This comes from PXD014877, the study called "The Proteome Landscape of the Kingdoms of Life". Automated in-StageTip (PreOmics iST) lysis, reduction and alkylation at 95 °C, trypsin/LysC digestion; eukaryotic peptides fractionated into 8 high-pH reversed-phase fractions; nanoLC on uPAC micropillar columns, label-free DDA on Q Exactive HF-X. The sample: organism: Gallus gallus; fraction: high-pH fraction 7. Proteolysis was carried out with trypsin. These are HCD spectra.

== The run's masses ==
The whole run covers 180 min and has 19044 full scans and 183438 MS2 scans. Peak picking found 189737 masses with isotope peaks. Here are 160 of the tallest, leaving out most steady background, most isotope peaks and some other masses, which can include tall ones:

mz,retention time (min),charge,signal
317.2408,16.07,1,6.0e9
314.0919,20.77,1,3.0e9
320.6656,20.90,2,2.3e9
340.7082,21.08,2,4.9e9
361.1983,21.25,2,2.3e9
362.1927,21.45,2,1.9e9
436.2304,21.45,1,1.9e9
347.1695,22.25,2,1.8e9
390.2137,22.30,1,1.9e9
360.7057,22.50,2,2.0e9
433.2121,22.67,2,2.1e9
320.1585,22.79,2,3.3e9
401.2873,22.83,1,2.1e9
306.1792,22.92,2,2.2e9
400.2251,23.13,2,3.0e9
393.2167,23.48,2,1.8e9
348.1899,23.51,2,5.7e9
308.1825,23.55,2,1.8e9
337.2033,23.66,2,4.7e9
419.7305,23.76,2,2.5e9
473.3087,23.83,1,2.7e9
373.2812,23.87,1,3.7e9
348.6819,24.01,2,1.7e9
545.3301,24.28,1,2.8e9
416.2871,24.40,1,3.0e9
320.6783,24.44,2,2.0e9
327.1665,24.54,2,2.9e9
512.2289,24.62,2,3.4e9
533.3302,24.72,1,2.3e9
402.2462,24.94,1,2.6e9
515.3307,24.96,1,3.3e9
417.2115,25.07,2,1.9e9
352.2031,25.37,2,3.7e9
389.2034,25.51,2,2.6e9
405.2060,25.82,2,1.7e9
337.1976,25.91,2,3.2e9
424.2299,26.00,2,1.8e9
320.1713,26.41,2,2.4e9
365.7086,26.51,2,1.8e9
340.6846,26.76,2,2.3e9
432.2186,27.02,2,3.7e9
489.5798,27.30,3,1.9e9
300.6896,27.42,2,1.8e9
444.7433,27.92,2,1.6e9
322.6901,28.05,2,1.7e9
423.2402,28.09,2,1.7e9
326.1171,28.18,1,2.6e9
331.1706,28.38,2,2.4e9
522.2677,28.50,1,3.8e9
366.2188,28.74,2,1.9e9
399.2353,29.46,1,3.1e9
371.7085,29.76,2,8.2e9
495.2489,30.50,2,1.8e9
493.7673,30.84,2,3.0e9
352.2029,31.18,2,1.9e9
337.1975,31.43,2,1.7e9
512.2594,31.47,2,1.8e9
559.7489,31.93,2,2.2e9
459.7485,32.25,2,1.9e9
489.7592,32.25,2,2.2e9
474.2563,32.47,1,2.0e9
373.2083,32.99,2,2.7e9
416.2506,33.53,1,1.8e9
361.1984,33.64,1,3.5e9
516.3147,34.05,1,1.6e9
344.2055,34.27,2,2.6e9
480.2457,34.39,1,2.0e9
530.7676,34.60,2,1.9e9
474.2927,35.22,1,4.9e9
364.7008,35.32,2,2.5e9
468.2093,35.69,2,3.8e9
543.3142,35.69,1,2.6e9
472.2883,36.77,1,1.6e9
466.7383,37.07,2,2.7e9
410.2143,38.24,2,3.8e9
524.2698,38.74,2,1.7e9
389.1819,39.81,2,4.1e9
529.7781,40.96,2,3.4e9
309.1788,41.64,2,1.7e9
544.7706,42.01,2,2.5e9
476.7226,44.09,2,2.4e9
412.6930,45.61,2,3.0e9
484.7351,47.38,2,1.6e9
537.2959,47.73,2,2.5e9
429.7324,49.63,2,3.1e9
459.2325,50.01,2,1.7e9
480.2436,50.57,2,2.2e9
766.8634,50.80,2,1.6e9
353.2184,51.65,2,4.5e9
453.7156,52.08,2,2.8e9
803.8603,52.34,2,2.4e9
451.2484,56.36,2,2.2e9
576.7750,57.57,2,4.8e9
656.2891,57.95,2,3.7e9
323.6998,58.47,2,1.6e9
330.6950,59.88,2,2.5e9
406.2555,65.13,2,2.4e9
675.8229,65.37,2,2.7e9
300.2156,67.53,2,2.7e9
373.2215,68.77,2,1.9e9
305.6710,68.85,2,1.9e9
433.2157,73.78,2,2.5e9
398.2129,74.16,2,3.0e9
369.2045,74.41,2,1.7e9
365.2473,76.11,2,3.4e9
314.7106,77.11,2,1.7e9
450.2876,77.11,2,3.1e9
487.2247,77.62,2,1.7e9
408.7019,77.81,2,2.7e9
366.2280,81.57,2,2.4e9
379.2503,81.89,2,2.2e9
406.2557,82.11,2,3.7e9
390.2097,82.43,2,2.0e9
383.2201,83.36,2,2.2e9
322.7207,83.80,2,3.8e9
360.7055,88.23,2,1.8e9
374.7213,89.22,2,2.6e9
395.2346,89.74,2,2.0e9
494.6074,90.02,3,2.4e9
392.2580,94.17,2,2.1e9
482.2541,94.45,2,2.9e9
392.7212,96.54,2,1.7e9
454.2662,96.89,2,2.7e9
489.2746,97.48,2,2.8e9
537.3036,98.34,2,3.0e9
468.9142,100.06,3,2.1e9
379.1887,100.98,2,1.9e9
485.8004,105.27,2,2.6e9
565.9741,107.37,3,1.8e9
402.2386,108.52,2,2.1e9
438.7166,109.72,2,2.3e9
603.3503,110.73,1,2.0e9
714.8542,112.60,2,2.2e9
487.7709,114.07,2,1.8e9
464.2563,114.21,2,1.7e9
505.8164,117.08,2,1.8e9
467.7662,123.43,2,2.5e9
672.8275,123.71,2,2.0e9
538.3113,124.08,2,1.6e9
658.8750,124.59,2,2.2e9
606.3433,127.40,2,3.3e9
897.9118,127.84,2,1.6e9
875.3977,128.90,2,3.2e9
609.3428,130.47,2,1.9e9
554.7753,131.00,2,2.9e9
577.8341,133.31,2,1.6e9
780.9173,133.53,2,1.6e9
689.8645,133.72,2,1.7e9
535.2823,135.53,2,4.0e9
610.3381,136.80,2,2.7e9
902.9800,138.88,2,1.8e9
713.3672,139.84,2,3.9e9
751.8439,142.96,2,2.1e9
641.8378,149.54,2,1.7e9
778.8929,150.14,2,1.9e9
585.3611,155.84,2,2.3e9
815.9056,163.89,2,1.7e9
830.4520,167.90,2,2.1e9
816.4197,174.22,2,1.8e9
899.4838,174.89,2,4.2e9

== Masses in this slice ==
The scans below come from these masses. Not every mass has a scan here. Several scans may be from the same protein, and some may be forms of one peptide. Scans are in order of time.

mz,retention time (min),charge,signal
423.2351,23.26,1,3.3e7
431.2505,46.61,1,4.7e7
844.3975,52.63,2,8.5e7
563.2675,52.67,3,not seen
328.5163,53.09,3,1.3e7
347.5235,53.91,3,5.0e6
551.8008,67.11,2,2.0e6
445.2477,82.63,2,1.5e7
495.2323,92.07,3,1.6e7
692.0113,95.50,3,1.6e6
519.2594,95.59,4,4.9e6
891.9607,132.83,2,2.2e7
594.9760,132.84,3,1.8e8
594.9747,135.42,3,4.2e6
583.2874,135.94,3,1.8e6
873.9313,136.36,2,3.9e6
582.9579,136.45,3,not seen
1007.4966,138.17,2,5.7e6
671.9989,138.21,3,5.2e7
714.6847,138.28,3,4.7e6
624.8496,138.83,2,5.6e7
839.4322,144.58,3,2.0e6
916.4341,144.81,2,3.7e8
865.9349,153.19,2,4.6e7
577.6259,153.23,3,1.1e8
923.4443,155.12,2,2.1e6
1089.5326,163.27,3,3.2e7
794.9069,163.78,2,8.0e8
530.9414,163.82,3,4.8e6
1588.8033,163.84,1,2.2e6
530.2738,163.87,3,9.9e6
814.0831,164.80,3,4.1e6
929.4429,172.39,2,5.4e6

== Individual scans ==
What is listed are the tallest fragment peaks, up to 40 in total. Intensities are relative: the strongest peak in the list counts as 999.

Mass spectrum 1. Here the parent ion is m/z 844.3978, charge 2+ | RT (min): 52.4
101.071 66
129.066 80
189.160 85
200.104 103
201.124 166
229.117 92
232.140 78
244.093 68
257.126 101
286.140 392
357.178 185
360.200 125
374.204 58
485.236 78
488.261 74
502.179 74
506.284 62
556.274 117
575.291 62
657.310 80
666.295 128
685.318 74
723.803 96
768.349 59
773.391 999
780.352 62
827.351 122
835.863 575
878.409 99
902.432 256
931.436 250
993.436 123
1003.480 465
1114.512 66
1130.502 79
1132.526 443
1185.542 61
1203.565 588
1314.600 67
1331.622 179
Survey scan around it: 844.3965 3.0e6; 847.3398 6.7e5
Explained peaks: y2 +GR (232.140) | y4 +GA (360.200) | y5 +Q (488.261) | y6 +S (575.291) | y8 +PT (773.391) | y9 +E (902.432) | y10 +T (1003.480) | y11 +E (1132.526) | y12 +A (1203.565) | y13 +Q (1331.622) | b2 +DL (229.117) | b3 +G (286.140) | b4 +A (357.178) | b5 +Q (485.236) | b6 +A (556.274) | b7 +E (685.318) | y11-H2O (1114.512) | y12-H2O (1185.542) | y13-NH3 (1314.600) | y13-H2O++ (657.310) | b8-H2O (768.349) | a2 (201.124) | internal GA (129.066) | internal AQ (200.104) | internal GAQ (257.126) | immonium Q (101.071)
Likeliest peptide: DLGAQAETEPTSQGAGR
Probability correct: 99%

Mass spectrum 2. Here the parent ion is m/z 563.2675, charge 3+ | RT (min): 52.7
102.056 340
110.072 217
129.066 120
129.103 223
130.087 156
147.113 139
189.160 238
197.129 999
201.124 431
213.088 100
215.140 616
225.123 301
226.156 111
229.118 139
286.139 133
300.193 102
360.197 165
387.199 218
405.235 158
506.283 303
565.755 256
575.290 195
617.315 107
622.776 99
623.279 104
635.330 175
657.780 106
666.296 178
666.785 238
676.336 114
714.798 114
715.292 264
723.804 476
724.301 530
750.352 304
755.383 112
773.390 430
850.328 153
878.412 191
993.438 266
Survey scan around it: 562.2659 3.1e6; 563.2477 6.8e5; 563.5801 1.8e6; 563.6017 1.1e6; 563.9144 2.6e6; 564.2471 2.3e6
Same neutral mass as scan 1, in a different charge state and at about the same time. Recurring here: that scan's b2, b3, y4, y6 and y8.
Explained peaks: y4 (360.197) | y6 +SQ (575.290) | y7 +T (676.336) | y8 +P (773.390) | y8++ (387.199) | b2 +DL (229.118) | b3 +G (286.139) | y8-H2O (755.383) | a2 (201.124) | immonium E (102.056)
Likeliest peptide: DLGAQAETEPTSQGAGR
Probability correct: 90%

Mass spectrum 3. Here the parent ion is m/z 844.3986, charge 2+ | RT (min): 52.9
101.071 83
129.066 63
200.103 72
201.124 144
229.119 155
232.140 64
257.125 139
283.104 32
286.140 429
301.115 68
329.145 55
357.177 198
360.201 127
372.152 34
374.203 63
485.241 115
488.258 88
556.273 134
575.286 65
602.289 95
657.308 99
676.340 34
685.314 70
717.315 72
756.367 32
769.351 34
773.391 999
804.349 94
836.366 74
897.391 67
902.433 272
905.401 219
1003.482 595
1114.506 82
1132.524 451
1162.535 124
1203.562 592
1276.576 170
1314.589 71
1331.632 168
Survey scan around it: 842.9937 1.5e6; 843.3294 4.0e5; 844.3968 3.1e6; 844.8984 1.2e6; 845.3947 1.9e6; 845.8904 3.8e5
The same precursor as scan 1. The peaks in common include that scan's y5, y6, y8, y9, y10, y11, y12 and y13.
Explained peaks: y2 +GR (232.140) | y4 +GA (360.201) | y5 +Q (488.258) | y6 +S (575.286) | y7 +T (676.340) | y8 +P (773.391) | y9 +E (902.433) | y10 +T (1003.482) | y11 +E (1132.524) | y12 +A (1203.562) | y12++ (602.289) | y13 +Q (1331.632) | b2 +DL (229.119) | b3 +G (286.140) | b4 +A (357.177) | b5 +Q (485.241) | b6 +A (556.273) | b7 +E (685.314) | y8-NH3 (756.367) | y11-H2O (1114.506) | y13-NH3 (1314.589) | y13-H2O++ (657.308) | b9-H2O (897.391) | a2 (201.124) | internal GA (129.066) | internal AQ (200.103) | internal GAQ (257.125) | internal QAE (329.145) | immonium Q (101.071)
Likeliest peptide: DLGAQAETEPTSQGAGR
Probability correct: 99%

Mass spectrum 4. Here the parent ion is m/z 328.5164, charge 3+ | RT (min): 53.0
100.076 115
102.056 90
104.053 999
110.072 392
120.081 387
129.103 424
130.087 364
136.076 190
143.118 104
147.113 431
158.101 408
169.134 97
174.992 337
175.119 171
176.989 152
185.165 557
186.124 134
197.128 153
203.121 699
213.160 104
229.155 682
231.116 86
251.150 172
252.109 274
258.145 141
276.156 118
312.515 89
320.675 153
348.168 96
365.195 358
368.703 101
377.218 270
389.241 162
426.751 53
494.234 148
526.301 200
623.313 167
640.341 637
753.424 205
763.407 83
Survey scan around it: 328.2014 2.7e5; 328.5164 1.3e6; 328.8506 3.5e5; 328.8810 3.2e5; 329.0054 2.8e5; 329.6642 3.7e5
Explained peaks: y1 +K (147.113) | y2 +E (276.156) | y3 +L (389.241) | y4 +H (526.301) | y5 +N (640.341) | y5++ (320.675) | y6 +I (753.424) | y6++ (377.218) | y7++ +V (426.751) | b2 +MV (231.116) | y1-H2O (129.103) | y1-NH3 (130.087) | y2-H2O (258.145) | y5-NH3 (623.313) | y6-NH3++ (368.703) | a2 (203.121) | internal VI-CO (185.165) | internal VI (213.160) | internal HL (251.150) | internal NH (252.109) | internal INH (365.195) | internal NHLE (494.234) | immonium E (102.056) | immonium M (104.053) | immonium H (110.072)
Likeliest peptide: MVINHLEK
Probability correct: 98%

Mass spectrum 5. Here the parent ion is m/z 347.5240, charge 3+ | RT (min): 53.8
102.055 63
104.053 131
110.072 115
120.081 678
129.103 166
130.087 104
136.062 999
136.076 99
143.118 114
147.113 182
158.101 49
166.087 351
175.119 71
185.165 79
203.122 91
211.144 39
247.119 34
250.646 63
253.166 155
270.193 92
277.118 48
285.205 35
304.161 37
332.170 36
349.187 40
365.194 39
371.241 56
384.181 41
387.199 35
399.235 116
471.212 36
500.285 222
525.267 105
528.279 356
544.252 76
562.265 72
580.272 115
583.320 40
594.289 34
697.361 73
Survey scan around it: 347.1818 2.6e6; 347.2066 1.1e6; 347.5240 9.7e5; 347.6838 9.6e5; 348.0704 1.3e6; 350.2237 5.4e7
Explained peaks: y1 +K (147.113) | y4 +HLE[+57.0215] (583.320) | y5 +N (697.361) | y5++ (349.187) | y1-H2O (129.103) | y1-NH3 (130.087) | a2 (203.122) | immonium M (104.053) | immonium H (110.072)
Likeliest peptide: MVINHLE[+57.0215]K
Probability correct: 40%

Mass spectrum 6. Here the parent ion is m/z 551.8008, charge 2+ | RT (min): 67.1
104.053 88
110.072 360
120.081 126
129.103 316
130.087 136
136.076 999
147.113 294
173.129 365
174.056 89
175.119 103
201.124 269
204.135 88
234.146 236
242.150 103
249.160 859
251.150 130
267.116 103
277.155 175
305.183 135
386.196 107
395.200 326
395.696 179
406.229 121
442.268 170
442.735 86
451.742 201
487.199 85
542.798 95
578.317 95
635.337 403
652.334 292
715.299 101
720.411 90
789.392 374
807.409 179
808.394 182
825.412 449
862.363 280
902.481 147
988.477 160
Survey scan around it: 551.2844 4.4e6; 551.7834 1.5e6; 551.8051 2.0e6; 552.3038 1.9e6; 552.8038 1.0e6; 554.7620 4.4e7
Explained peaks: y1 +K (147.113) | y2 +S (234.146) | y6 (652.334) | y7 +H (789.392) | y7++ (395.200) | y8 +L (902.481) | y8++ (451.742) | b2 +SL (201.124) | y1-H2O (129.103) | y1-NH3 (130.087) | y7-H2O++ (386.196) | y8-H2O++ (442.735) | b7-H2O (720.411) | a2 (173.129) | p-H2O++ (542.798) | immonium M (104.053) | immonium H (110.072)
Likeliest peptide: SLLHTSVMSK
Probability correct: 99%

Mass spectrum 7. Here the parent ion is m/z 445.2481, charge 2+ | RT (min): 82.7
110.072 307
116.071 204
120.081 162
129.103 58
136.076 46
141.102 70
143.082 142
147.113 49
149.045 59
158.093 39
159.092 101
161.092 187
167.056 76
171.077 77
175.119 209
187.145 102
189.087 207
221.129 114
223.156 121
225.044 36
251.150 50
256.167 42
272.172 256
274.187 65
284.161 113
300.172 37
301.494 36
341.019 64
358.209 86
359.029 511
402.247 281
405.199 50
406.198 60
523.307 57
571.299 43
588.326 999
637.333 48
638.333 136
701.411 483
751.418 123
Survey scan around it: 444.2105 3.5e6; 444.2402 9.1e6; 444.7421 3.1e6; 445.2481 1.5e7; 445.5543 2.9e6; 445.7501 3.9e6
Explained peaks: y1 +R (175.119) | y2 +V (274.187) | y3 +Q (402.247) | y4 +W (588.326) | y5 +I (701.411) | b2 +ST (189.087) | y1-NH3 (158.093) | y4-NH3 (571.299) | b2-H2O (171.077) | b3-H2O (284.161) | a2 (161.092) | internal IW (300.172) | immonium W (159.092)
Likeliest peptide: STIWQVR
Probability correct: 90%
Alternatives: TSLWNIR [10%]
More than one peptide fits the precursor and some of the fragments.

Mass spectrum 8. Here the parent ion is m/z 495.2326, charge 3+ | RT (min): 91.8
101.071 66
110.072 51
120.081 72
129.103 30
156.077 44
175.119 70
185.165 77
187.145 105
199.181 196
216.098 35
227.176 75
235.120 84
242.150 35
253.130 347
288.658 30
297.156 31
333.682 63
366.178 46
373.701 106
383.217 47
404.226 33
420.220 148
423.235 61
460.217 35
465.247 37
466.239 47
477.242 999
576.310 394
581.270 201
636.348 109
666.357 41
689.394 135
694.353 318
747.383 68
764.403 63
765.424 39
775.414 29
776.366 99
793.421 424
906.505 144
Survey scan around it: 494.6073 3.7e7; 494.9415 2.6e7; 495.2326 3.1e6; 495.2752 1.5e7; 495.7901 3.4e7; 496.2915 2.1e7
Explained peaks: -
Likeliest peptide: no reliable match

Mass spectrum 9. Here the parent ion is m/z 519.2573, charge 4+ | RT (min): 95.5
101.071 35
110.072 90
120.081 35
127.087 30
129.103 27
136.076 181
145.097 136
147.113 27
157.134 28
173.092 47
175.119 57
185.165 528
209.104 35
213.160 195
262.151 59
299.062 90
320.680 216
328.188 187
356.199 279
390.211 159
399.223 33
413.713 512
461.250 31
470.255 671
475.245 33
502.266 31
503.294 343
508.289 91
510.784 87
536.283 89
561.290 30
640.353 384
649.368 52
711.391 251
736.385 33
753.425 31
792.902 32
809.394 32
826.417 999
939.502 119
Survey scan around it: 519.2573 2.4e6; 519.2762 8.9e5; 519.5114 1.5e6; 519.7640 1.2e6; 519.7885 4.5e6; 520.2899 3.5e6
Explained peaks: y1 +K (147.113) | y6 (753.425) | y13++ (792.902) | y14+++ +P (561.290) | b2 +TA (173.092) | y1-H2O (129.103) | y4-H2O (508.289) | a2 (145.097) | immonium H (110.072) | immonium Y (136.076)
Likeliest peptide: TAYGPNGMNK[+57.0215]MVINHLEK
Probability correct: 35%

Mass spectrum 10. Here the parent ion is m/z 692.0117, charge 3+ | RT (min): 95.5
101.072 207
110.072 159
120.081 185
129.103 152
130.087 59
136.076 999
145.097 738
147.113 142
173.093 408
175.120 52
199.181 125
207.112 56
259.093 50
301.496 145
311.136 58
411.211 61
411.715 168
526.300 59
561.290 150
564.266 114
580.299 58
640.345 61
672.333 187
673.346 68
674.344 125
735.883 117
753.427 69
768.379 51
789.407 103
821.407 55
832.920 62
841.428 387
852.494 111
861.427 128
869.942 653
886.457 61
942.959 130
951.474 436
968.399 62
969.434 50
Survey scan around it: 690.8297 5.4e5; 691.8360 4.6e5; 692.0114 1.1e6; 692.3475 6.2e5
Relative to scan 4, this peptide measures about 1090.49 Da heavier. Shared peaks include scan 4's y1, y4, y5 and y6.
Explained peaks: y1 +K (147.113) | y4 +HLE (526.300) | y5 +N (640.345) | y6 +I (753.427) | y7 +V (852.494) | y12++ (735.883) | y14++ +PN (841.428) | y15++ +G (869.942) | y15+++ (580.299) | y16++ +Y (951.474) | b2 +TA (173.093) | y1-H2O (129.103) | y1-NH3 (130.087) | y14-NH3++ (832.920) | y15-NH3++ (861.427) | y16-NH3++ (942.959) | a2 (145.097) | immonium H (110.072) | immonium Y (136.076)
Likeliest peptide: TAYGPNGMNK[+57.0215]MVINHLEK
Probability correct: 65%

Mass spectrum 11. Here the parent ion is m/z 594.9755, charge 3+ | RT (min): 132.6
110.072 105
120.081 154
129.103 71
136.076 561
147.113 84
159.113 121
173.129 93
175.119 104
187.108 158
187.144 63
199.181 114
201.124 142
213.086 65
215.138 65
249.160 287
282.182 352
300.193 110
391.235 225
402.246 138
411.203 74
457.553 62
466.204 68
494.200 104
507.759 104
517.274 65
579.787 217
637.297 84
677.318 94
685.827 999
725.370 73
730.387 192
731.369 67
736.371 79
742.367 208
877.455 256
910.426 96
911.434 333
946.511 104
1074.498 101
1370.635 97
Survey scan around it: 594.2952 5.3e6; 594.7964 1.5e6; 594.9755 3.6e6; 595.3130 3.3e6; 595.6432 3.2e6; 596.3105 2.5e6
Explained peaks: y1 +R (175.119) | y3 +NI (402.246) | y4 +D (517.274) | y6 +NV (730.387) | y7 +F (877.455) | y8++ +H (507.759) | y10++ +SG (579.787) | y11++ +D (637.297) | y12 +P (1370.635) | y12++ (685.827) | y13++ +L (742.367) | b2 +VS (187.108) | b3 +I (300.193) | y12-NH3++ (677.318) | b3-H2O (282.182) | a2 (159.113) | internal SI-CO (173.129) | internal SI (201.124) | internal PD (213.086) | internal PDSGH (494.200) | immonium H (110.072) | immonium F (120.081)
Likeliest peptide: VSILPDSGHFNVDNIR
Probability correct: 99%

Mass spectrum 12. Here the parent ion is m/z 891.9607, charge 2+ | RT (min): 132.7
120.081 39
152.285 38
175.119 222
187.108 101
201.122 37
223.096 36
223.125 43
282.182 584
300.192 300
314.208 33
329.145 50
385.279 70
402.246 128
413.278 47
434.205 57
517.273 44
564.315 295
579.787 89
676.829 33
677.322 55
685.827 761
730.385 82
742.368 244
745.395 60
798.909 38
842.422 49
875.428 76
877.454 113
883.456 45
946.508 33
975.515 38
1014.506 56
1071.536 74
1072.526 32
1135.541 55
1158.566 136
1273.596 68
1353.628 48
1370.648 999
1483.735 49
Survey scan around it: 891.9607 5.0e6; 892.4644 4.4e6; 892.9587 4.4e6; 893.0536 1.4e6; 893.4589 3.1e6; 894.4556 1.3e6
Same neutral mass as scan 11, at another charge and at about the same time. The peaks in common include scan 11's y3, y4, y6, y7, y10++, y12, y12++ and y13++.
Explained peaks: y1 +R (175.119) | y3 +NI (402.246) | y4 +D (517.273) | y6 +NV (730.385) | y7 +F (877.454) | y8 +H (1014.506) | y9 +G (1071.536) | y10 +S (1158.566) | y10++ (579.787) | y11 +D (1273.596) | y12 +P (1370.648) | y12++ (685.827) | y13 +L (1483.735) | y13++ (742.368) | y14++ +I (798.909) | y15++ +S (842.422) | b2 +VS (187.108) | b3 +I (300.192) | b4 +L (413.278) | y12-NH3 (1353.628) | b3-H2O (282.182) | a4 (385.279) | p-NH3++ (883.456) | internal SI (201.122) | internal SIL (314.208) | internal NVD (329.145) | immonium F (120.081)
Likeliest peptide: VSILPDSGHFNVDNIR
Probability correct: 99%

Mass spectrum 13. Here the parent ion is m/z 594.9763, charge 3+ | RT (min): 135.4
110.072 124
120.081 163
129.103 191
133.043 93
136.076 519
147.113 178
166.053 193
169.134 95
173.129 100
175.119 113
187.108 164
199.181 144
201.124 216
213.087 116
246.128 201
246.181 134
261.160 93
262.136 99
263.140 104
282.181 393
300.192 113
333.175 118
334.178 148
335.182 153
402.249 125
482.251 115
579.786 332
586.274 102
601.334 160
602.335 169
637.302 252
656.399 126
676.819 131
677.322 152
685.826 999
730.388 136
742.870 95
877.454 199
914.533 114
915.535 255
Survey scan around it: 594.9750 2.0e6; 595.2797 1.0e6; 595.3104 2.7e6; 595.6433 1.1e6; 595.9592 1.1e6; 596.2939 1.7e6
The same neutral mass as scan 12, in a different charge state, but 3 min later. The peaks in common include that scan's b2, b3, y1, y3, y6, y7, y10++ and y12++.
Explained peaks: y1 +R (175.119) | y3 +NI (402.249) | y6 +NVD (730.388) | y7 +F (877.454) | y10++ +SGH (579.786) | y11++ +D (637.302) | y12++ +P (685.826) | b2 +VS (187.108) | b3 +I (300.192) | y12-H2O++ (676.819) | b3-H2O (282.181) | internal SI-CO (173.129) | internal SI (201.124) | internal PD (213.087) | immonium H (110.072) | immonium F (120.081) | y12-H2O++ isotope (677.322)
Likeliest peptide: VSILPDSGHFNVDNIR
Probability correct: 99%

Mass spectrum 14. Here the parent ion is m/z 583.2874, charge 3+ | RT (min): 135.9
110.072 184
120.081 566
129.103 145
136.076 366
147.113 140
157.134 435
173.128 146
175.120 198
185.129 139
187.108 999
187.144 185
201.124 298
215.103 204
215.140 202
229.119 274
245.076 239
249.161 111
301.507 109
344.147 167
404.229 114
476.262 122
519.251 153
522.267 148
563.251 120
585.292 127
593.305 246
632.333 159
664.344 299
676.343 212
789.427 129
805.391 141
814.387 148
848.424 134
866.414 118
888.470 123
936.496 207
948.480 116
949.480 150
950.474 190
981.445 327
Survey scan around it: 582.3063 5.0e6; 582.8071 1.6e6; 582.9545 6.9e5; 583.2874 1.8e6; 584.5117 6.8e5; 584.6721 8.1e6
Explained peaks: y1 +K (147.113) | y7 (805.391) | b2 +DV (215.103) | y1-H2O (129.103) | a2 (187.108) | immonium H (110.072)
Likeliest peptide: DVDEVASLLHTSVM[+15.9949]SK picked at isotope +1
Probability correct: 35%

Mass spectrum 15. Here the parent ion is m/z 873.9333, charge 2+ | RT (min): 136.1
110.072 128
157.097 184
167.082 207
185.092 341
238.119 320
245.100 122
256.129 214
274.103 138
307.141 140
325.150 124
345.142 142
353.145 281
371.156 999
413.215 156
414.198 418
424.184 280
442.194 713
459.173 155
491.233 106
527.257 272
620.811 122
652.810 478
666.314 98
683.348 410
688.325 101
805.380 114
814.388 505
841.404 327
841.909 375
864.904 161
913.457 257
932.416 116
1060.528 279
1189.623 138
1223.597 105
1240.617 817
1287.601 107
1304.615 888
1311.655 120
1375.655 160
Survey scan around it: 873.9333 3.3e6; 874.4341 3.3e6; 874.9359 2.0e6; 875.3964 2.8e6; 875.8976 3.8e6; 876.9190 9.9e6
Explained peaks: y7 (805.380) | y11 (1189.623) | b4 (459.173) | immonium H (110.072)
Likeliest peptide: DVDEVASLLHTSVM[+15.9949]SK
Probability correct: 60%

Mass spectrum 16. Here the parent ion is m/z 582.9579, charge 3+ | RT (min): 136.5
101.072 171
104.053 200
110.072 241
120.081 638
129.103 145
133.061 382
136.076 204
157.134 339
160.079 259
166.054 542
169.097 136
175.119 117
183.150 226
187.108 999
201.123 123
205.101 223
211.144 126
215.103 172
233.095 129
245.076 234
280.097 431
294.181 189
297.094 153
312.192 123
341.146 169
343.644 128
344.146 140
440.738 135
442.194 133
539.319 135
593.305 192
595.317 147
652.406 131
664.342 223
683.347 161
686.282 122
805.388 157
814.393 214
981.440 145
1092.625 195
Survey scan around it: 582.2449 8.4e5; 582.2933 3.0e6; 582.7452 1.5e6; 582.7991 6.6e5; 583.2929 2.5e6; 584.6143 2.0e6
Explained peaks: y7 (805.388) | y11++ (595.317) | b2 +DV (215.103) | y1-H2O (129.103) | a2 (187.108) | internal VDE (344.146) | immonium M (104.053) | immonium H (110.072)
Likeliest peptide: DVDEVASLLHTSVM[+15.9949]SK
Probability correct: 60%

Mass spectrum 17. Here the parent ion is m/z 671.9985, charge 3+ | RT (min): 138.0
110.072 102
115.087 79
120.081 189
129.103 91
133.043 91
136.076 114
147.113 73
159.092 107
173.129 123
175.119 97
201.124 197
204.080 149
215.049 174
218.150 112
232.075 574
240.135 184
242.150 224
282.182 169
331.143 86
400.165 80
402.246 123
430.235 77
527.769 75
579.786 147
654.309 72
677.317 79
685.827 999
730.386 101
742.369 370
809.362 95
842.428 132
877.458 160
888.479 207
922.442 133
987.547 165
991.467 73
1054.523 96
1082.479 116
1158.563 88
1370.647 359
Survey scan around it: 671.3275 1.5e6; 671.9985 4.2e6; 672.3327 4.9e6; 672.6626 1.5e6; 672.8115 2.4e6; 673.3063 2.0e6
Relative to scan 13, this peptide measures about 231.07 Da heavier. Shared peaks include that scan's y1, y3, y6, y7, y10++ and y12++.
Explained peaks: y1 +R (175.119) | y3 +NI (402.246) | y6 +NVD (730.386) | y7 +F (877.458) | y10 +SGH (1158.563) | y10++ (579.786) | y12 +PD (1370.647) | y12++ (685.827) | y13++ +L (742.369) | y15++ +SI (842.428) | b2 +AC[+57.0215] (232.075) | b3 +V (331.143) | y12-NH3++ (677.317) | b4-H2O (400.165) | a2 (204.080) | internal SI-CO (173.129) | internal SI (201.124) | immonium H (110.072) | immonium F (120.081) | immonium C(cam) (133.043)
Likeliest peptide: AC[+57.0215]VSILPDSGHFNVDNIR
Probability correct: 99%

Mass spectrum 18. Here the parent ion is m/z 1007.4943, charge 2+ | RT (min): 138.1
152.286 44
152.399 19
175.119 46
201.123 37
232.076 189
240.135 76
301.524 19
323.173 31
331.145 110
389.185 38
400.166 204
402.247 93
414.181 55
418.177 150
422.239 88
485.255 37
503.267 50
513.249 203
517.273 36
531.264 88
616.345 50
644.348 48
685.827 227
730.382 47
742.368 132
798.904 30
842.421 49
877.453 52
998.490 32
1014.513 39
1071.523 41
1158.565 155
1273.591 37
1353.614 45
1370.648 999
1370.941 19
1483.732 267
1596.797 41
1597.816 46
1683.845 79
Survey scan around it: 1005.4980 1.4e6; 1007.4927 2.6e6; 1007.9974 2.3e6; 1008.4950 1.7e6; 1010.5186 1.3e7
The same neutral mass as scan 17, in a different charge state and at about the same time. Shared peaks include scan 17's y3, y6, y7, y10, y12, y12++, y13++ and y15++.
Explained peaks: y1 +R (175.119) | y3 +NI (402.247) | y4 +D (517.273) | y5 +V (616.345) | y6 +N (730.382) | y7 +F (877.453) | y8 +H (1014.513) | y10 +SG (1158.565) | y11 +D (1273.591) | y12 +P (1370.648) | y12++ (685.827) | y13 +L (1483.732) | y13++ (742.368) | y14++ +I (798.904) | y15 +S (1683.845) | y15++ (842.421) | b2 +AC[+57.0215] (232.076) | b3 +V (331.145) | b4 +S (418.177) | b5 +I (531.264) | b6 +L (644.348) | y12-NH3 (1353.614) | b4-H2O (400.166) | b5-H2O (513.249) | a5 (503.267) | p-H2O++ (998.490) | internal SI (201.123)
Likeliest peptide: AC[+57.0215]VSILPDSGHFNVDNIR
Probability correct: 99%

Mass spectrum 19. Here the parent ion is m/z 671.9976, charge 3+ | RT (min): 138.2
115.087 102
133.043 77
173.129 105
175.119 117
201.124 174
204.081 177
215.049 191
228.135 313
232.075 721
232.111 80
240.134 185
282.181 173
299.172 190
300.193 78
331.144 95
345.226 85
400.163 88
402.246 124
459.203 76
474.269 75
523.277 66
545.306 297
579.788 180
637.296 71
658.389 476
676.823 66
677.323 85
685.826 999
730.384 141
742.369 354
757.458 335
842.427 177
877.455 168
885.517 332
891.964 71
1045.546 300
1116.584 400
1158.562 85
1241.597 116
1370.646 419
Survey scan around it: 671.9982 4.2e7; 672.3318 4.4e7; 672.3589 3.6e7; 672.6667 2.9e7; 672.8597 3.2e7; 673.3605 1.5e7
Same precursor as scan 17 and at about the same time. Recurring here: that scan's y6, y7, y10, y10++, y12, y12++, y13++ and y15++.
Explained peaks: y1 +R (175.119) | y3 +NI (402.246) | y6 +NVD (730.384) | y7 +F (877.455) | y10 +SGH (1158.562) | y10++ (579.788) | y11++ +D (637.296) | y12 +P (1370.646) | y12++ (685.826) | y13++ +L (742.369) | y15++ +SI (842.427) | y16++ +V (891.964) | b2 +AC[+57.0215] (232.075) | b3 +V (331.144) | y12-H2O++ (676.823) | b4-H2O (400.163) | a2 (204.081) | internal SI-CO (173.129) | internal SI (201.124) | internal NI (228.135) | internal VSI-H2O (282.181) | internal VSI (300.193) | immonium C(cam) (133.043) | y12-H2O++ isotope (677.323)
Likeliest peptide: AC[+57.0215]VSILPDSGHFNVDNIR
Probability correct: 99%

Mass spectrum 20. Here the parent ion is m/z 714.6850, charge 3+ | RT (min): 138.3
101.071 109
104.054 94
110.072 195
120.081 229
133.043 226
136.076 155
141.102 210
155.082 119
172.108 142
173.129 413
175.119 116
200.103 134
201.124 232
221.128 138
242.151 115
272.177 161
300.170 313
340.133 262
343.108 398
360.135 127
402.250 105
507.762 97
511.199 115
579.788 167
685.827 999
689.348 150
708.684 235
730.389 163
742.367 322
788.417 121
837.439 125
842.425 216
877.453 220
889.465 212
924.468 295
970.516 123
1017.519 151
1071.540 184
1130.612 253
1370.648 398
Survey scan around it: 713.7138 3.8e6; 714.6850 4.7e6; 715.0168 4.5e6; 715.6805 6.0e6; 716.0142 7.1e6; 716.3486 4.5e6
Relative to scan 18, the neutral mass is about 128.06 Da heavier. The peaks in common include that scan's y1, y3, y6, y7, y12, y12++, y13++ and y15++. Shifted by that mass: scan 18's b2 to 360.135 (b3 here).
Explained peaks: y1 +R (175.119) | y3 +NI (402.250) | y6 +NVD (730.389) | y7 +F (877.453) | y8++ +H (507.762) | y9 +G (1071.540) | y10++ +S (579.788) | y12 +PD (1370.648) | y12++ (685.827) | y13++ +L (742.367) | y15++ +SI (842.425) | b2 +QA (200.103) | b3 +C[+57.0215] (360.135) | b3-NH3 (343.108) | a1 (101.071) | a2 (172.108) | p-H2O+++ (708.684) | internal SI-CO (173.129) | internal SI (201.124) | immonium H (110.072) | immonium F (120.081) | immonium C(cam) (133.043)
Likeliest peptide: QAC[+57.0215]VSILPDSGHFNVDNIR
Probability correct: 99%

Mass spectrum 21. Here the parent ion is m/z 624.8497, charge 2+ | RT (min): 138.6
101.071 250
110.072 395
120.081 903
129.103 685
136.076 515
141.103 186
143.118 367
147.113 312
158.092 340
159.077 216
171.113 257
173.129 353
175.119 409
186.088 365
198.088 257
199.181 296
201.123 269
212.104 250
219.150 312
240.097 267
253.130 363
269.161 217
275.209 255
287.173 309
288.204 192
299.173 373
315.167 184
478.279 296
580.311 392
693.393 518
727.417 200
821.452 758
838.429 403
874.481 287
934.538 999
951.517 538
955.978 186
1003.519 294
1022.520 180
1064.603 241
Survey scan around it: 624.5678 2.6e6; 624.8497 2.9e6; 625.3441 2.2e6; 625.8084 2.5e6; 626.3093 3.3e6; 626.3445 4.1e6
Explained peaks: y1 +R (175.119) | y2 +L (288.204) | y4 +YE (580.311) | y5 +L (693.393) | y6 +Q (821.452) | y7 +L (934.538) | b2 +GT (159.077) | b4 +GV (315.167) | y1-NH3 (158.092) | b3-H2O (198.088) | a4 (287.173) | immonium Q (101.071) | immonium Y (136.076)
Likeliest peptide: GTGVLQLYELR
Probability correct: 99%

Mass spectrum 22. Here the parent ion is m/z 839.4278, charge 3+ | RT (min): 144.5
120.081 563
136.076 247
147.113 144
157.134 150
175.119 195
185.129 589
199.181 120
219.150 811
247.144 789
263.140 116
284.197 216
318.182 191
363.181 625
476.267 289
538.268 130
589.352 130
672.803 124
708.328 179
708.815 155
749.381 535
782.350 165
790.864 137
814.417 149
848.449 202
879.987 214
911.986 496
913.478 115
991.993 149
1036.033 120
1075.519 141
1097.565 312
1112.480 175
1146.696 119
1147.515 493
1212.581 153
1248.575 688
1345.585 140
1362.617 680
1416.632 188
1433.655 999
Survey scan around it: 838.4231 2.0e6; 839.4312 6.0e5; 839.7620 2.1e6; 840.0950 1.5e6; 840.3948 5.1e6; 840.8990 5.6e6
Explained peaks: y1 +K (147.113) | y16++ (911.986) | y17++ +C[+57.0215] (991.993) | b2 +IA (185.129) | b3 +V (284.197) | y16-CH4SO++ (879.987) | a2 (157.134) | immonium F (120.081) | immonium Y (136.076)
Likeliest peptide: IAVYSC[+57.0215]PFDGM[+15.9949]ITETK[+57.0215]GTVLIK
Probability correct: 30%

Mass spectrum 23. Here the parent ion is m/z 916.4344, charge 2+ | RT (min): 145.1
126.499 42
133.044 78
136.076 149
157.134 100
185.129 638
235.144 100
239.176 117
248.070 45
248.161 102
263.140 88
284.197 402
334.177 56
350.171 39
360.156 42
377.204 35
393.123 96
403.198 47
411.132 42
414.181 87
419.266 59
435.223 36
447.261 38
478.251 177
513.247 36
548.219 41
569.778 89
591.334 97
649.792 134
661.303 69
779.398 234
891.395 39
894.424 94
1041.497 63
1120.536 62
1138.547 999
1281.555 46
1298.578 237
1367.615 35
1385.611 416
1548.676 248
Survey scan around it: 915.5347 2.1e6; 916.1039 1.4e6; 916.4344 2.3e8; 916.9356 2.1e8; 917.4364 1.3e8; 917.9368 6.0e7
Explained peaks: y2 +TK (248.161) | y3 +E (377.204) | y4 +T (478.251) | y5 +I (591.334) | y7 +GM (779.398) | y8 +D (894.424) | y9 +F (1041.497) | y10 +P (1138.547) | y10++ (569.778) | y11 +C[+57.0215] (1298.578) | y11++ (649.792) | y12 +S (1385.611) | y13 +Y (1548.676) | b2 +IA (185.129) | b3 +V (284.197) | b4 +Y (447.261) | y10-H2O (1120.536) | y11-NH3 (1281.555) | a2 (157.134) | a4 (419.266) | internal VY-CO (235.144) | internal SC[+57.0215] (248.070) | internal VY (263.140) | internal AVY (334.177) | internal VYS (350.171) | internal PFD (360.156) | internal YSC[+57.0215]-H2O (393.123) | internal YSC[+57.0215] (411.132) | internal PFDGM (548.219) | internal PFDGMI (661.303) | immonium C(cam) (133.044) | immonium Y (136.076)
Likeliest peptide: IAVYSC[+57.0215]PFDGMITETK
Probability correct: 99%

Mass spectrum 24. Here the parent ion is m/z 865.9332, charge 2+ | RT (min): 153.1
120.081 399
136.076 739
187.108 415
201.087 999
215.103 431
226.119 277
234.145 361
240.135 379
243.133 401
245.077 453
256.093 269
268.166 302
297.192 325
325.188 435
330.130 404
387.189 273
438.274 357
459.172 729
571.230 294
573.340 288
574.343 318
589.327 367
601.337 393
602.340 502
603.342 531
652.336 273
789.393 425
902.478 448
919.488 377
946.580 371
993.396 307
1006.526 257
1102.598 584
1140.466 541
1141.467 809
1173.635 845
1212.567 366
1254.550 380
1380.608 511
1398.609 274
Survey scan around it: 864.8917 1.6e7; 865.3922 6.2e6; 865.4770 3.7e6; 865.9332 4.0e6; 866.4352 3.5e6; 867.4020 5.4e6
Relative to scan 6, this peptide measures about 628.26 Da heavier. Shared peaks include scan 6's y2, y6, y7 and y8.
Explained peaks: y2 +SK (234.145) | y6 (652.336) | y7 +H (789.393) | y8 +L (902.478) | y10 +SL (1102.598) | y11 +A (1173.635) | b2 +DV (215.103) | b3 +D (330.130) | b4 +E (459.172) | a2 (187.108) | internal EVAS (387.189)
Likeliest peptide: DVDEVASLLHTSVMSK
Probability correct: 99%

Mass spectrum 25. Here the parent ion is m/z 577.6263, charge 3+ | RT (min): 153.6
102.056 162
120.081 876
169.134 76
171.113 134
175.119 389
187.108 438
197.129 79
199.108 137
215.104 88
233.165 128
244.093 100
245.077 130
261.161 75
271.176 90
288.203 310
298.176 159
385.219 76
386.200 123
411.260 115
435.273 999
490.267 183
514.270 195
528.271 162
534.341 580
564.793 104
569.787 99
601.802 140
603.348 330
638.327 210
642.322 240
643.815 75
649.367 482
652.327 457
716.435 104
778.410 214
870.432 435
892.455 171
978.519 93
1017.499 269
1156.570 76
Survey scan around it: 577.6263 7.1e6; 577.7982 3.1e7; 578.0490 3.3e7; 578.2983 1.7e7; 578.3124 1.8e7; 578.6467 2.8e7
Explained peaks: y6 (652.327) | b2 +DV (215.104) | y7-H2O++ (386.200) | a2 (187.108) | immonium E (102.056)
Likeliest peptide: DVDEVASLLHTSVMSK
Probability correct: 60%
Probably mixed in: RLDQELDFILSQQK (3+), giving b3 (385.219) | y5 (603.348) | b5 (642.322) | y6 (716.435) | b7 (870.432) | y8 (978.519) | b8 (1017.499)

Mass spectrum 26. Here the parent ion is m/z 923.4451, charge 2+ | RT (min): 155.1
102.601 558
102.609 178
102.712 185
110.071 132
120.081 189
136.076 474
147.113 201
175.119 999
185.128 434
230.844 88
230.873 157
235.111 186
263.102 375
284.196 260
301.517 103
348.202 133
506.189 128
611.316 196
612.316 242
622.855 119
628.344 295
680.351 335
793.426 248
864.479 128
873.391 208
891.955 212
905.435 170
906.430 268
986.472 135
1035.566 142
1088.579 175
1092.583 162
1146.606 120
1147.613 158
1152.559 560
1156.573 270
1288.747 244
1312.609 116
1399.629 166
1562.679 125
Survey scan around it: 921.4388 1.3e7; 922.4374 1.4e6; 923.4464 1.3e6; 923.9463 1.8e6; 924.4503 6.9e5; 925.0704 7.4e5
Explained peaks: y1 +K (147.113) | y10 (1152.559) | y11 +C[+57.0215] (1312.609) | y12 +S (1399.629) | y13 +Y (1562.679) | b2 +IA (185.128) | b3 +V (284.196) | immonium F (120.081) | immonium Y (136.076)
Likeliest peptide: IAVYSC[+57.0215]PFDGMITE[+14.0157]TK
Probability correct: 20%
Alternatives: IAVYSC[+57.0215]PFD[+14.0157]GMITETK [15%]
The fragments leave the site open.

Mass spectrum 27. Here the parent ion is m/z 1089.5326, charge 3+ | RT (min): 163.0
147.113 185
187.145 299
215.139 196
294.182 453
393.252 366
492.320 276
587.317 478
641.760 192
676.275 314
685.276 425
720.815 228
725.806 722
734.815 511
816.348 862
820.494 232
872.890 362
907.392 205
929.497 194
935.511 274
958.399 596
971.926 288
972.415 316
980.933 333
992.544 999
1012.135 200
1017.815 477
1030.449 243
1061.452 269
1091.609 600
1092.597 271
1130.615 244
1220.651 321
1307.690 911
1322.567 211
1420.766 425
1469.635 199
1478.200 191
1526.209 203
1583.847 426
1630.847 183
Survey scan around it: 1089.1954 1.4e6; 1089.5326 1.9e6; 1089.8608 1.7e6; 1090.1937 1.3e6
Explained peaks: y1 +K (147.113) | y2 +F (294.182) | y3 +V (393.252) | y4 +V (492.320) | y7 +TQV (820.494) | y8 +D (935.511) | y9 +G (992.544) | y10 +V (1091.609) | y11 +E (1220.651) | y12 +S (1307.690) | y13 +L (1420.766) | y14 +Y (1583.847) | y27++ (1526.209) | y27+++ (1017.815) | b2 +LT (215.139) | b27-NH3++ (1478.200) | a2 (187.145)
Likeliest peptide: LTPPTLEEM[+15.9949]GHC[+57.0215]NSVYLSEVGDTQVVVFK picked at isotope +1
Probability correct: 85%

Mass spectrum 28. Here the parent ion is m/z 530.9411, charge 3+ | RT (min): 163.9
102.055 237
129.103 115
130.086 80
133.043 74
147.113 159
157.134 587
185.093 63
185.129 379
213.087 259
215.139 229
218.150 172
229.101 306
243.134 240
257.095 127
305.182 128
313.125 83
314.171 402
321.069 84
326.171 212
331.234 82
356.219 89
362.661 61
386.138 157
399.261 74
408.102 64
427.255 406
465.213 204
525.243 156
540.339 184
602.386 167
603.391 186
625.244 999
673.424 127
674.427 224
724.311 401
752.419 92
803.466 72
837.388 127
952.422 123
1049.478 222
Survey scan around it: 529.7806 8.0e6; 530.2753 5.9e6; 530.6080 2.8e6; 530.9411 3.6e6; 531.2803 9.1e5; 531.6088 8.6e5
Explained peaks: y1 +K (147.113) | y2 +A (218.150) | y3 +S (305.182) | y4 +C[+57.0215] (465.213) | y5 +C[+57.0215] (625.244) | y5++ (313.125) | y6 +V (724.311) | y6++ (362.661) | y7 +L (837.388) | y8 +D (952.422) | y9 +P (1049.478) | y9++ (525.243) | b2 +AL (185.129) | b3 +E (314.171) | b4 +I (427.255) | b5 +L (540.339) | b7 +PD (752.419) | y1-H2O (129.103) | y1-NH3 (130.086) | a2 (157.134) | a4 (399.261) | internal PD-CO (185.093) | internal PD (213.087) | internal LE-CO (215.139) | internal LE (243.134) | internal C[+57.0215]C[+57.0215] (321.069) | internal LPD (326.171) | internal LEI (356.219) | internal C[+57.0215]C[+57.0215]S (408.102) | immonium E (102.055) | immonium C(cam) (133.043)
Likeliest peptide: ALEILPDLVC[+57.0215]C[+57.0215]SAK picked at isotope +2
Probability correct: 99%

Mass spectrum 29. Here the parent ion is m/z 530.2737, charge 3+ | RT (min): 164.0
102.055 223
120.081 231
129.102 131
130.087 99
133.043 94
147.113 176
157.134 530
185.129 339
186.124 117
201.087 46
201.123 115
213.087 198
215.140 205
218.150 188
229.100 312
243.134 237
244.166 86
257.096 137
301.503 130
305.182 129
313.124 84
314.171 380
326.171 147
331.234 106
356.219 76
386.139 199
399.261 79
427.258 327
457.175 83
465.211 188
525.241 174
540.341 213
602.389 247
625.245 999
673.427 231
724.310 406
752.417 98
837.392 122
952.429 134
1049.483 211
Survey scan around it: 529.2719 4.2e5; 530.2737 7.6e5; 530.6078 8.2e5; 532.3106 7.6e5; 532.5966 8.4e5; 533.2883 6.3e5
Explained peaks: y1 +K (147.113) | y2 +A (218.150) | y3 +S (305.182) | y4 +C[+57.0215] (465.211) | y5 +C[+57.0215] (625.245) | y5++ (313.124) | y6 +V (724.310) | y7 +L (837.392) | y8 +D (952.429) | y9 +P (1049.483) | y9++ (525.241) | b2 +AL (185.129) | b3 +E (314.171) | b4 +I (427.258) | b5 +L (540.341) | b7 +PD (752.417) | y1-H2O (129.102) | y1-NH3 (130.087) | y2-NH3 (201.123) | a2 (157.134) | a4 (399.261) | internal PD (213.087) | internal LE-CO (215.140) | internal LE (243.134) | internal LPD (326.171) | internal LEI (356.219) | immonium E (102.055) | immonium C(cam) (133.043)
Likeliest peptide: ALEILPDLVC[+57.0215]C[+57.0215]SAK
Probability correct: 99%

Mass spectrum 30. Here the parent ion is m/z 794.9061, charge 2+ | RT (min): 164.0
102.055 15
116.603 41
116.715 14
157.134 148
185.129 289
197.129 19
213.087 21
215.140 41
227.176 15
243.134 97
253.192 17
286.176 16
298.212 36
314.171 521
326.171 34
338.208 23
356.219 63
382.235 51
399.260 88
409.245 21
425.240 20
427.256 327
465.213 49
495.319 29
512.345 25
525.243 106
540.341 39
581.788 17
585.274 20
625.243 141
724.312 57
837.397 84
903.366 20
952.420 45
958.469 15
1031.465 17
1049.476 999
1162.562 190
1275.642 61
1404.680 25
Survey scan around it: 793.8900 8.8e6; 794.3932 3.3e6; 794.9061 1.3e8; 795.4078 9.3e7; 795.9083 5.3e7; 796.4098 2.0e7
Same neutral mass as scan 29, in a different charge state and at about the same time. The peaks in common include scan 29's b5, y4, y5, y6, y7, y8, y9 and y9++.
Explained peaks: y4 (465.213) | y5 +C[+57.0215] (625.243) | y6 +V (724.312) | y7 +L (837.397) | y8 +D (952.420) | y9 +P (1049.476) | y9++ (525.243) | y10 +L (1162.562) | y10++ (581.788) | y11 +I (1275.642) | y12 +E (1404.680) | b2 +AL (185.129) | b3 +E (314.171) | b4 +I (427.256) | b5 +L (540.341) | y9-H2O (1031.465) | b4-H2O (409.245) | a2 (157.134) | a3 (286.176) | a4 (399.260) | a5 (512.345) | internal PD (213.087) | internal LE-CO (215.140) | internal IL (227.176) | internal LE (243.134) | internal LPD (326.171) | internal LEI-H2O (338.208) | internal LEI (356.219) | internal PDLV (425.240) | internal PDLVC[+57.0215] (585.274) | immonium E (102.055)
Likeliest peptide: ALEILPDLVC[+57.0215]C[+57.0215]SAK
Probability correct: 99%

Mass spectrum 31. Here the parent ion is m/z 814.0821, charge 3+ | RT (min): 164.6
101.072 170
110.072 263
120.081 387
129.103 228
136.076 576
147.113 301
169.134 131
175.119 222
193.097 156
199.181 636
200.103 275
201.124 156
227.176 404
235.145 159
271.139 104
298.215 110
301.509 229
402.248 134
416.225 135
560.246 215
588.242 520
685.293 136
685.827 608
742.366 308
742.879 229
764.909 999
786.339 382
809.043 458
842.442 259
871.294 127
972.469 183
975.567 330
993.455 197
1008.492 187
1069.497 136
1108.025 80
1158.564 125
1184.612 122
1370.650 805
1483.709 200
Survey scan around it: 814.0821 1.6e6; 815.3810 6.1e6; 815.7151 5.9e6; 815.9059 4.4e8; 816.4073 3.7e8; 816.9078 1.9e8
Relative to scan 20, this peptide measures about 298.19 Da heavier. Shared peaks include that scan's y1, y3, y12, y12++, y13++ and y15++.
Explained peaks: y1 +R (175.119) | y3 +NI (402.248) | y10 (1158.564) | y12 +PD (1370.650) | y12++ (685.827) | y13 +L (1483.709) | y13++ (742.366) | y15++ +SI (842.442) | b2 +LI (227.176) | b3 +A (298.215) | a2 (199.181) | immonium H (110.072) | immonium F (120.081)
Likeliest peptide: LIAQ[+0.9840]AC[+57.0215]VSILPDSGHFNVDNIR
Probability correct: 70%
Alternatives: LIAQAC[+57.0215]VSILPDSGHFNVDNIR picked at isotope +1 [20%]
The extra dalton could be deamidation or an isotope peak.

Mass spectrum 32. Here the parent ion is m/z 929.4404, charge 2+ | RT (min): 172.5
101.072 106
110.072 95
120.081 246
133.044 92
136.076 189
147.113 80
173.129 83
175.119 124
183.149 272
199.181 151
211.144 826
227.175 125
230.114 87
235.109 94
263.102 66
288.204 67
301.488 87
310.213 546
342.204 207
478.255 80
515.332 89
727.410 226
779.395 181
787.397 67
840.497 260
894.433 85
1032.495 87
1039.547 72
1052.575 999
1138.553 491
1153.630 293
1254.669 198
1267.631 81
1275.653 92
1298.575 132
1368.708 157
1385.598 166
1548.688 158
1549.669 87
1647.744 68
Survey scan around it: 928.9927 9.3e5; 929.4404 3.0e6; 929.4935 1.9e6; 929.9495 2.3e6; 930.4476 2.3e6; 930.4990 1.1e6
Relative to scan 23, the neutral mass is about 26.01 Da heavier. Recurring here: that scan's y4, y7, y8, y10, y11, y12 and y13. Moved by the same mass: that scan's b2 to 211.144, b3 to 310.213.
Explained peaks: y1 +K (147.113) | y4 +TET (478.255) | y7 +GMI (779.395) | y8 +D (894.433) | y10 +PF (1138.553) | y11 +C[+57.0215] (1298.575) | y12 +S (1385.598) | y13 +Y (1548.688) | y14 +V (1647.744) | b2 +[+26.0157]-IA (211.144) | b3 +V (310.213) | a2 (183.149) | internal FD-CO (235.109) | internal FD (263.102) | immonium F (120.081) | immonium C(cam) (133.044) | immonium Y (136.076)
Likeliest peptide: [+26.0157]-IAVYSC[+57.0215]PFDGMITETK
Probability correct: 85%

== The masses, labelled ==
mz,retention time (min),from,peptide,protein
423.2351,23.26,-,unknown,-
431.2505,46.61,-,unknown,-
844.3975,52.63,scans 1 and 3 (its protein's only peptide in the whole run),DLGAQAETEPTSQGAGR,MRM3 (rests on one peptide)
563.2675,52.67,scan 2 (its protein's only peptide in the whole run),DLGAQAETEPTSQGAGR,MRM3 (rests on one peptide)
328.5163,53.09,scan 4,MVINHLEK,CCT8 (or a close relative)
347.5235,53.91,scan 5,MVINHLE[+57.0215]K (only a guess),"CCT8 (or a close relative), if the peptide is right"
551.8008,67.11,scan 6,SLLHTSVMSK,CCT8
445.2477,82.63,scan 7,STIWQVR,DNAAF10
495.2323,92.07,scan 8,unknown,-
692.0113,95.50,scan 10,TAYGPNGMNK[+57.0215]MVINHLEK (uncertain),"CCT8, if the peptide is right"
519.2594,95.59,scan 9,TAYGPNGMNK[+57.0215]MVINHLEK (only a guess),"CCT8, if the peptide is right"
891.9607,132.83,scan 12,VSILPDSGHFNVDNIR,CCT8
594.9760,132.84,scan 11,VSILPDSGHFNVDNIR,CCT8
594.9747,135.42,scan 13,VSILPDSGHFNVDNIR,CCT8
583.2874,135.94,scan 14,DVDEVASLLHTSVM[+15.9949]SK picked at isotope +1 (only a guess),"CCT8, if the peptide is right"
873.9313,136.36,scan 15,DVDEVASLLHTSVM[+15.9949]SK (uncertain),"CCT8, if the peptide is right"
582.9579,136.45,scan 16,DVDEVASLLHTSVM[+15.9949]SK (uncertain),"CCT8, if the peptide is right"
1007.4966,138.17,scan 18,AC[+57.0215]VSILPDSGHFNVDNIR,CCT8
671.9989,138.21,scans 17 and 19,AC[+57.0215]VSILPDSGHFNVDNIR,CCT8
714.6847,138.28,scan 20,QAC[+57.0215]VSILPDSGHFNVDNIR,CCT8
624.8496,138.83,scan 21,GTGVLQLYELR,DNAAF10
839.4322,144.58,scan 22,IAVYSC[+57.0215]PFDGM[+15.9949]ITETK[+57.0215]GTVLIK (only a guess),"a variant or close relative of CCT8, if the peptide is right"
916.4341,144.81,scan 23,IAVYSC[+57.0215]PFDGMITETK,a variant or close relative of CCT8
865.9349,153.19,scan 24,DVDEVASLLHTSVMSK,CCT8
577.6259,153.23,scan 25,DVDEVASLLHTSVMSK (uncertain),"CCT8, if the peptide is right"
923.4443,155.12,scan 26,IAVYSC[+57.0215]PFDGMITE[+14.0157]TK (only a guess),"a variant or close relative of CCT8, if the peptide is right"
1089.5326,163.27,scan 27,LTPPTLEEM[+15.9949]GHC[+57.0215]NSVYLSEVGDTQVVVFK picked at isotope +1,CCT8
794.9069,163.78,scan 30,ALEILPDLVC[+57.0215]C[+57.0215]SAK,CCT8
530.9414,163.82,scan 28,ALEILPDLVC[+57.0215]C[+57.0215]SAK picked at isotope +2,CCT8
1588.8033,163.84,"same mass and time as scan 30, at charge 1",ALEILPDLVC[+57.0215]C[+57.0215]SAK,CCT8
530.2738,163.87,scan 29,ALEILPDLVC[+57.0215]C[+57.0215]SAK,CCT8
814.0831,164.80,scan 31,LIAQ[+0.9840]AC[+57.0215]VSILPDSGHFNVDNIR (uncertain),CCT8
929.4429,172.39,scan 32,[+26.0157]-IAVYSC[+57.0215]PFDGMITETK,a variant or close relative of CCT8

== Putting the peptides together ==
- Scans 4, 6, 11, 12, 13, 17, 18, 19, 20, 23, 24, 27, 28, 29, 30, 31 and 32: 10 peptides of T-complex protein 1 subunit theta (CCT8, Q6EE31) or of its close relatives. Scans 5, 9, 10, 14, 15, 16, 22, 25 and 26 may belong here too.
- Scans 7 and 21: 2 peptides of Dynein axonemal assembly factor 10 (DNAAF10, A0A8V0Z3E6). These scans cover residues 44-54 and 297-303 of its 394 residues.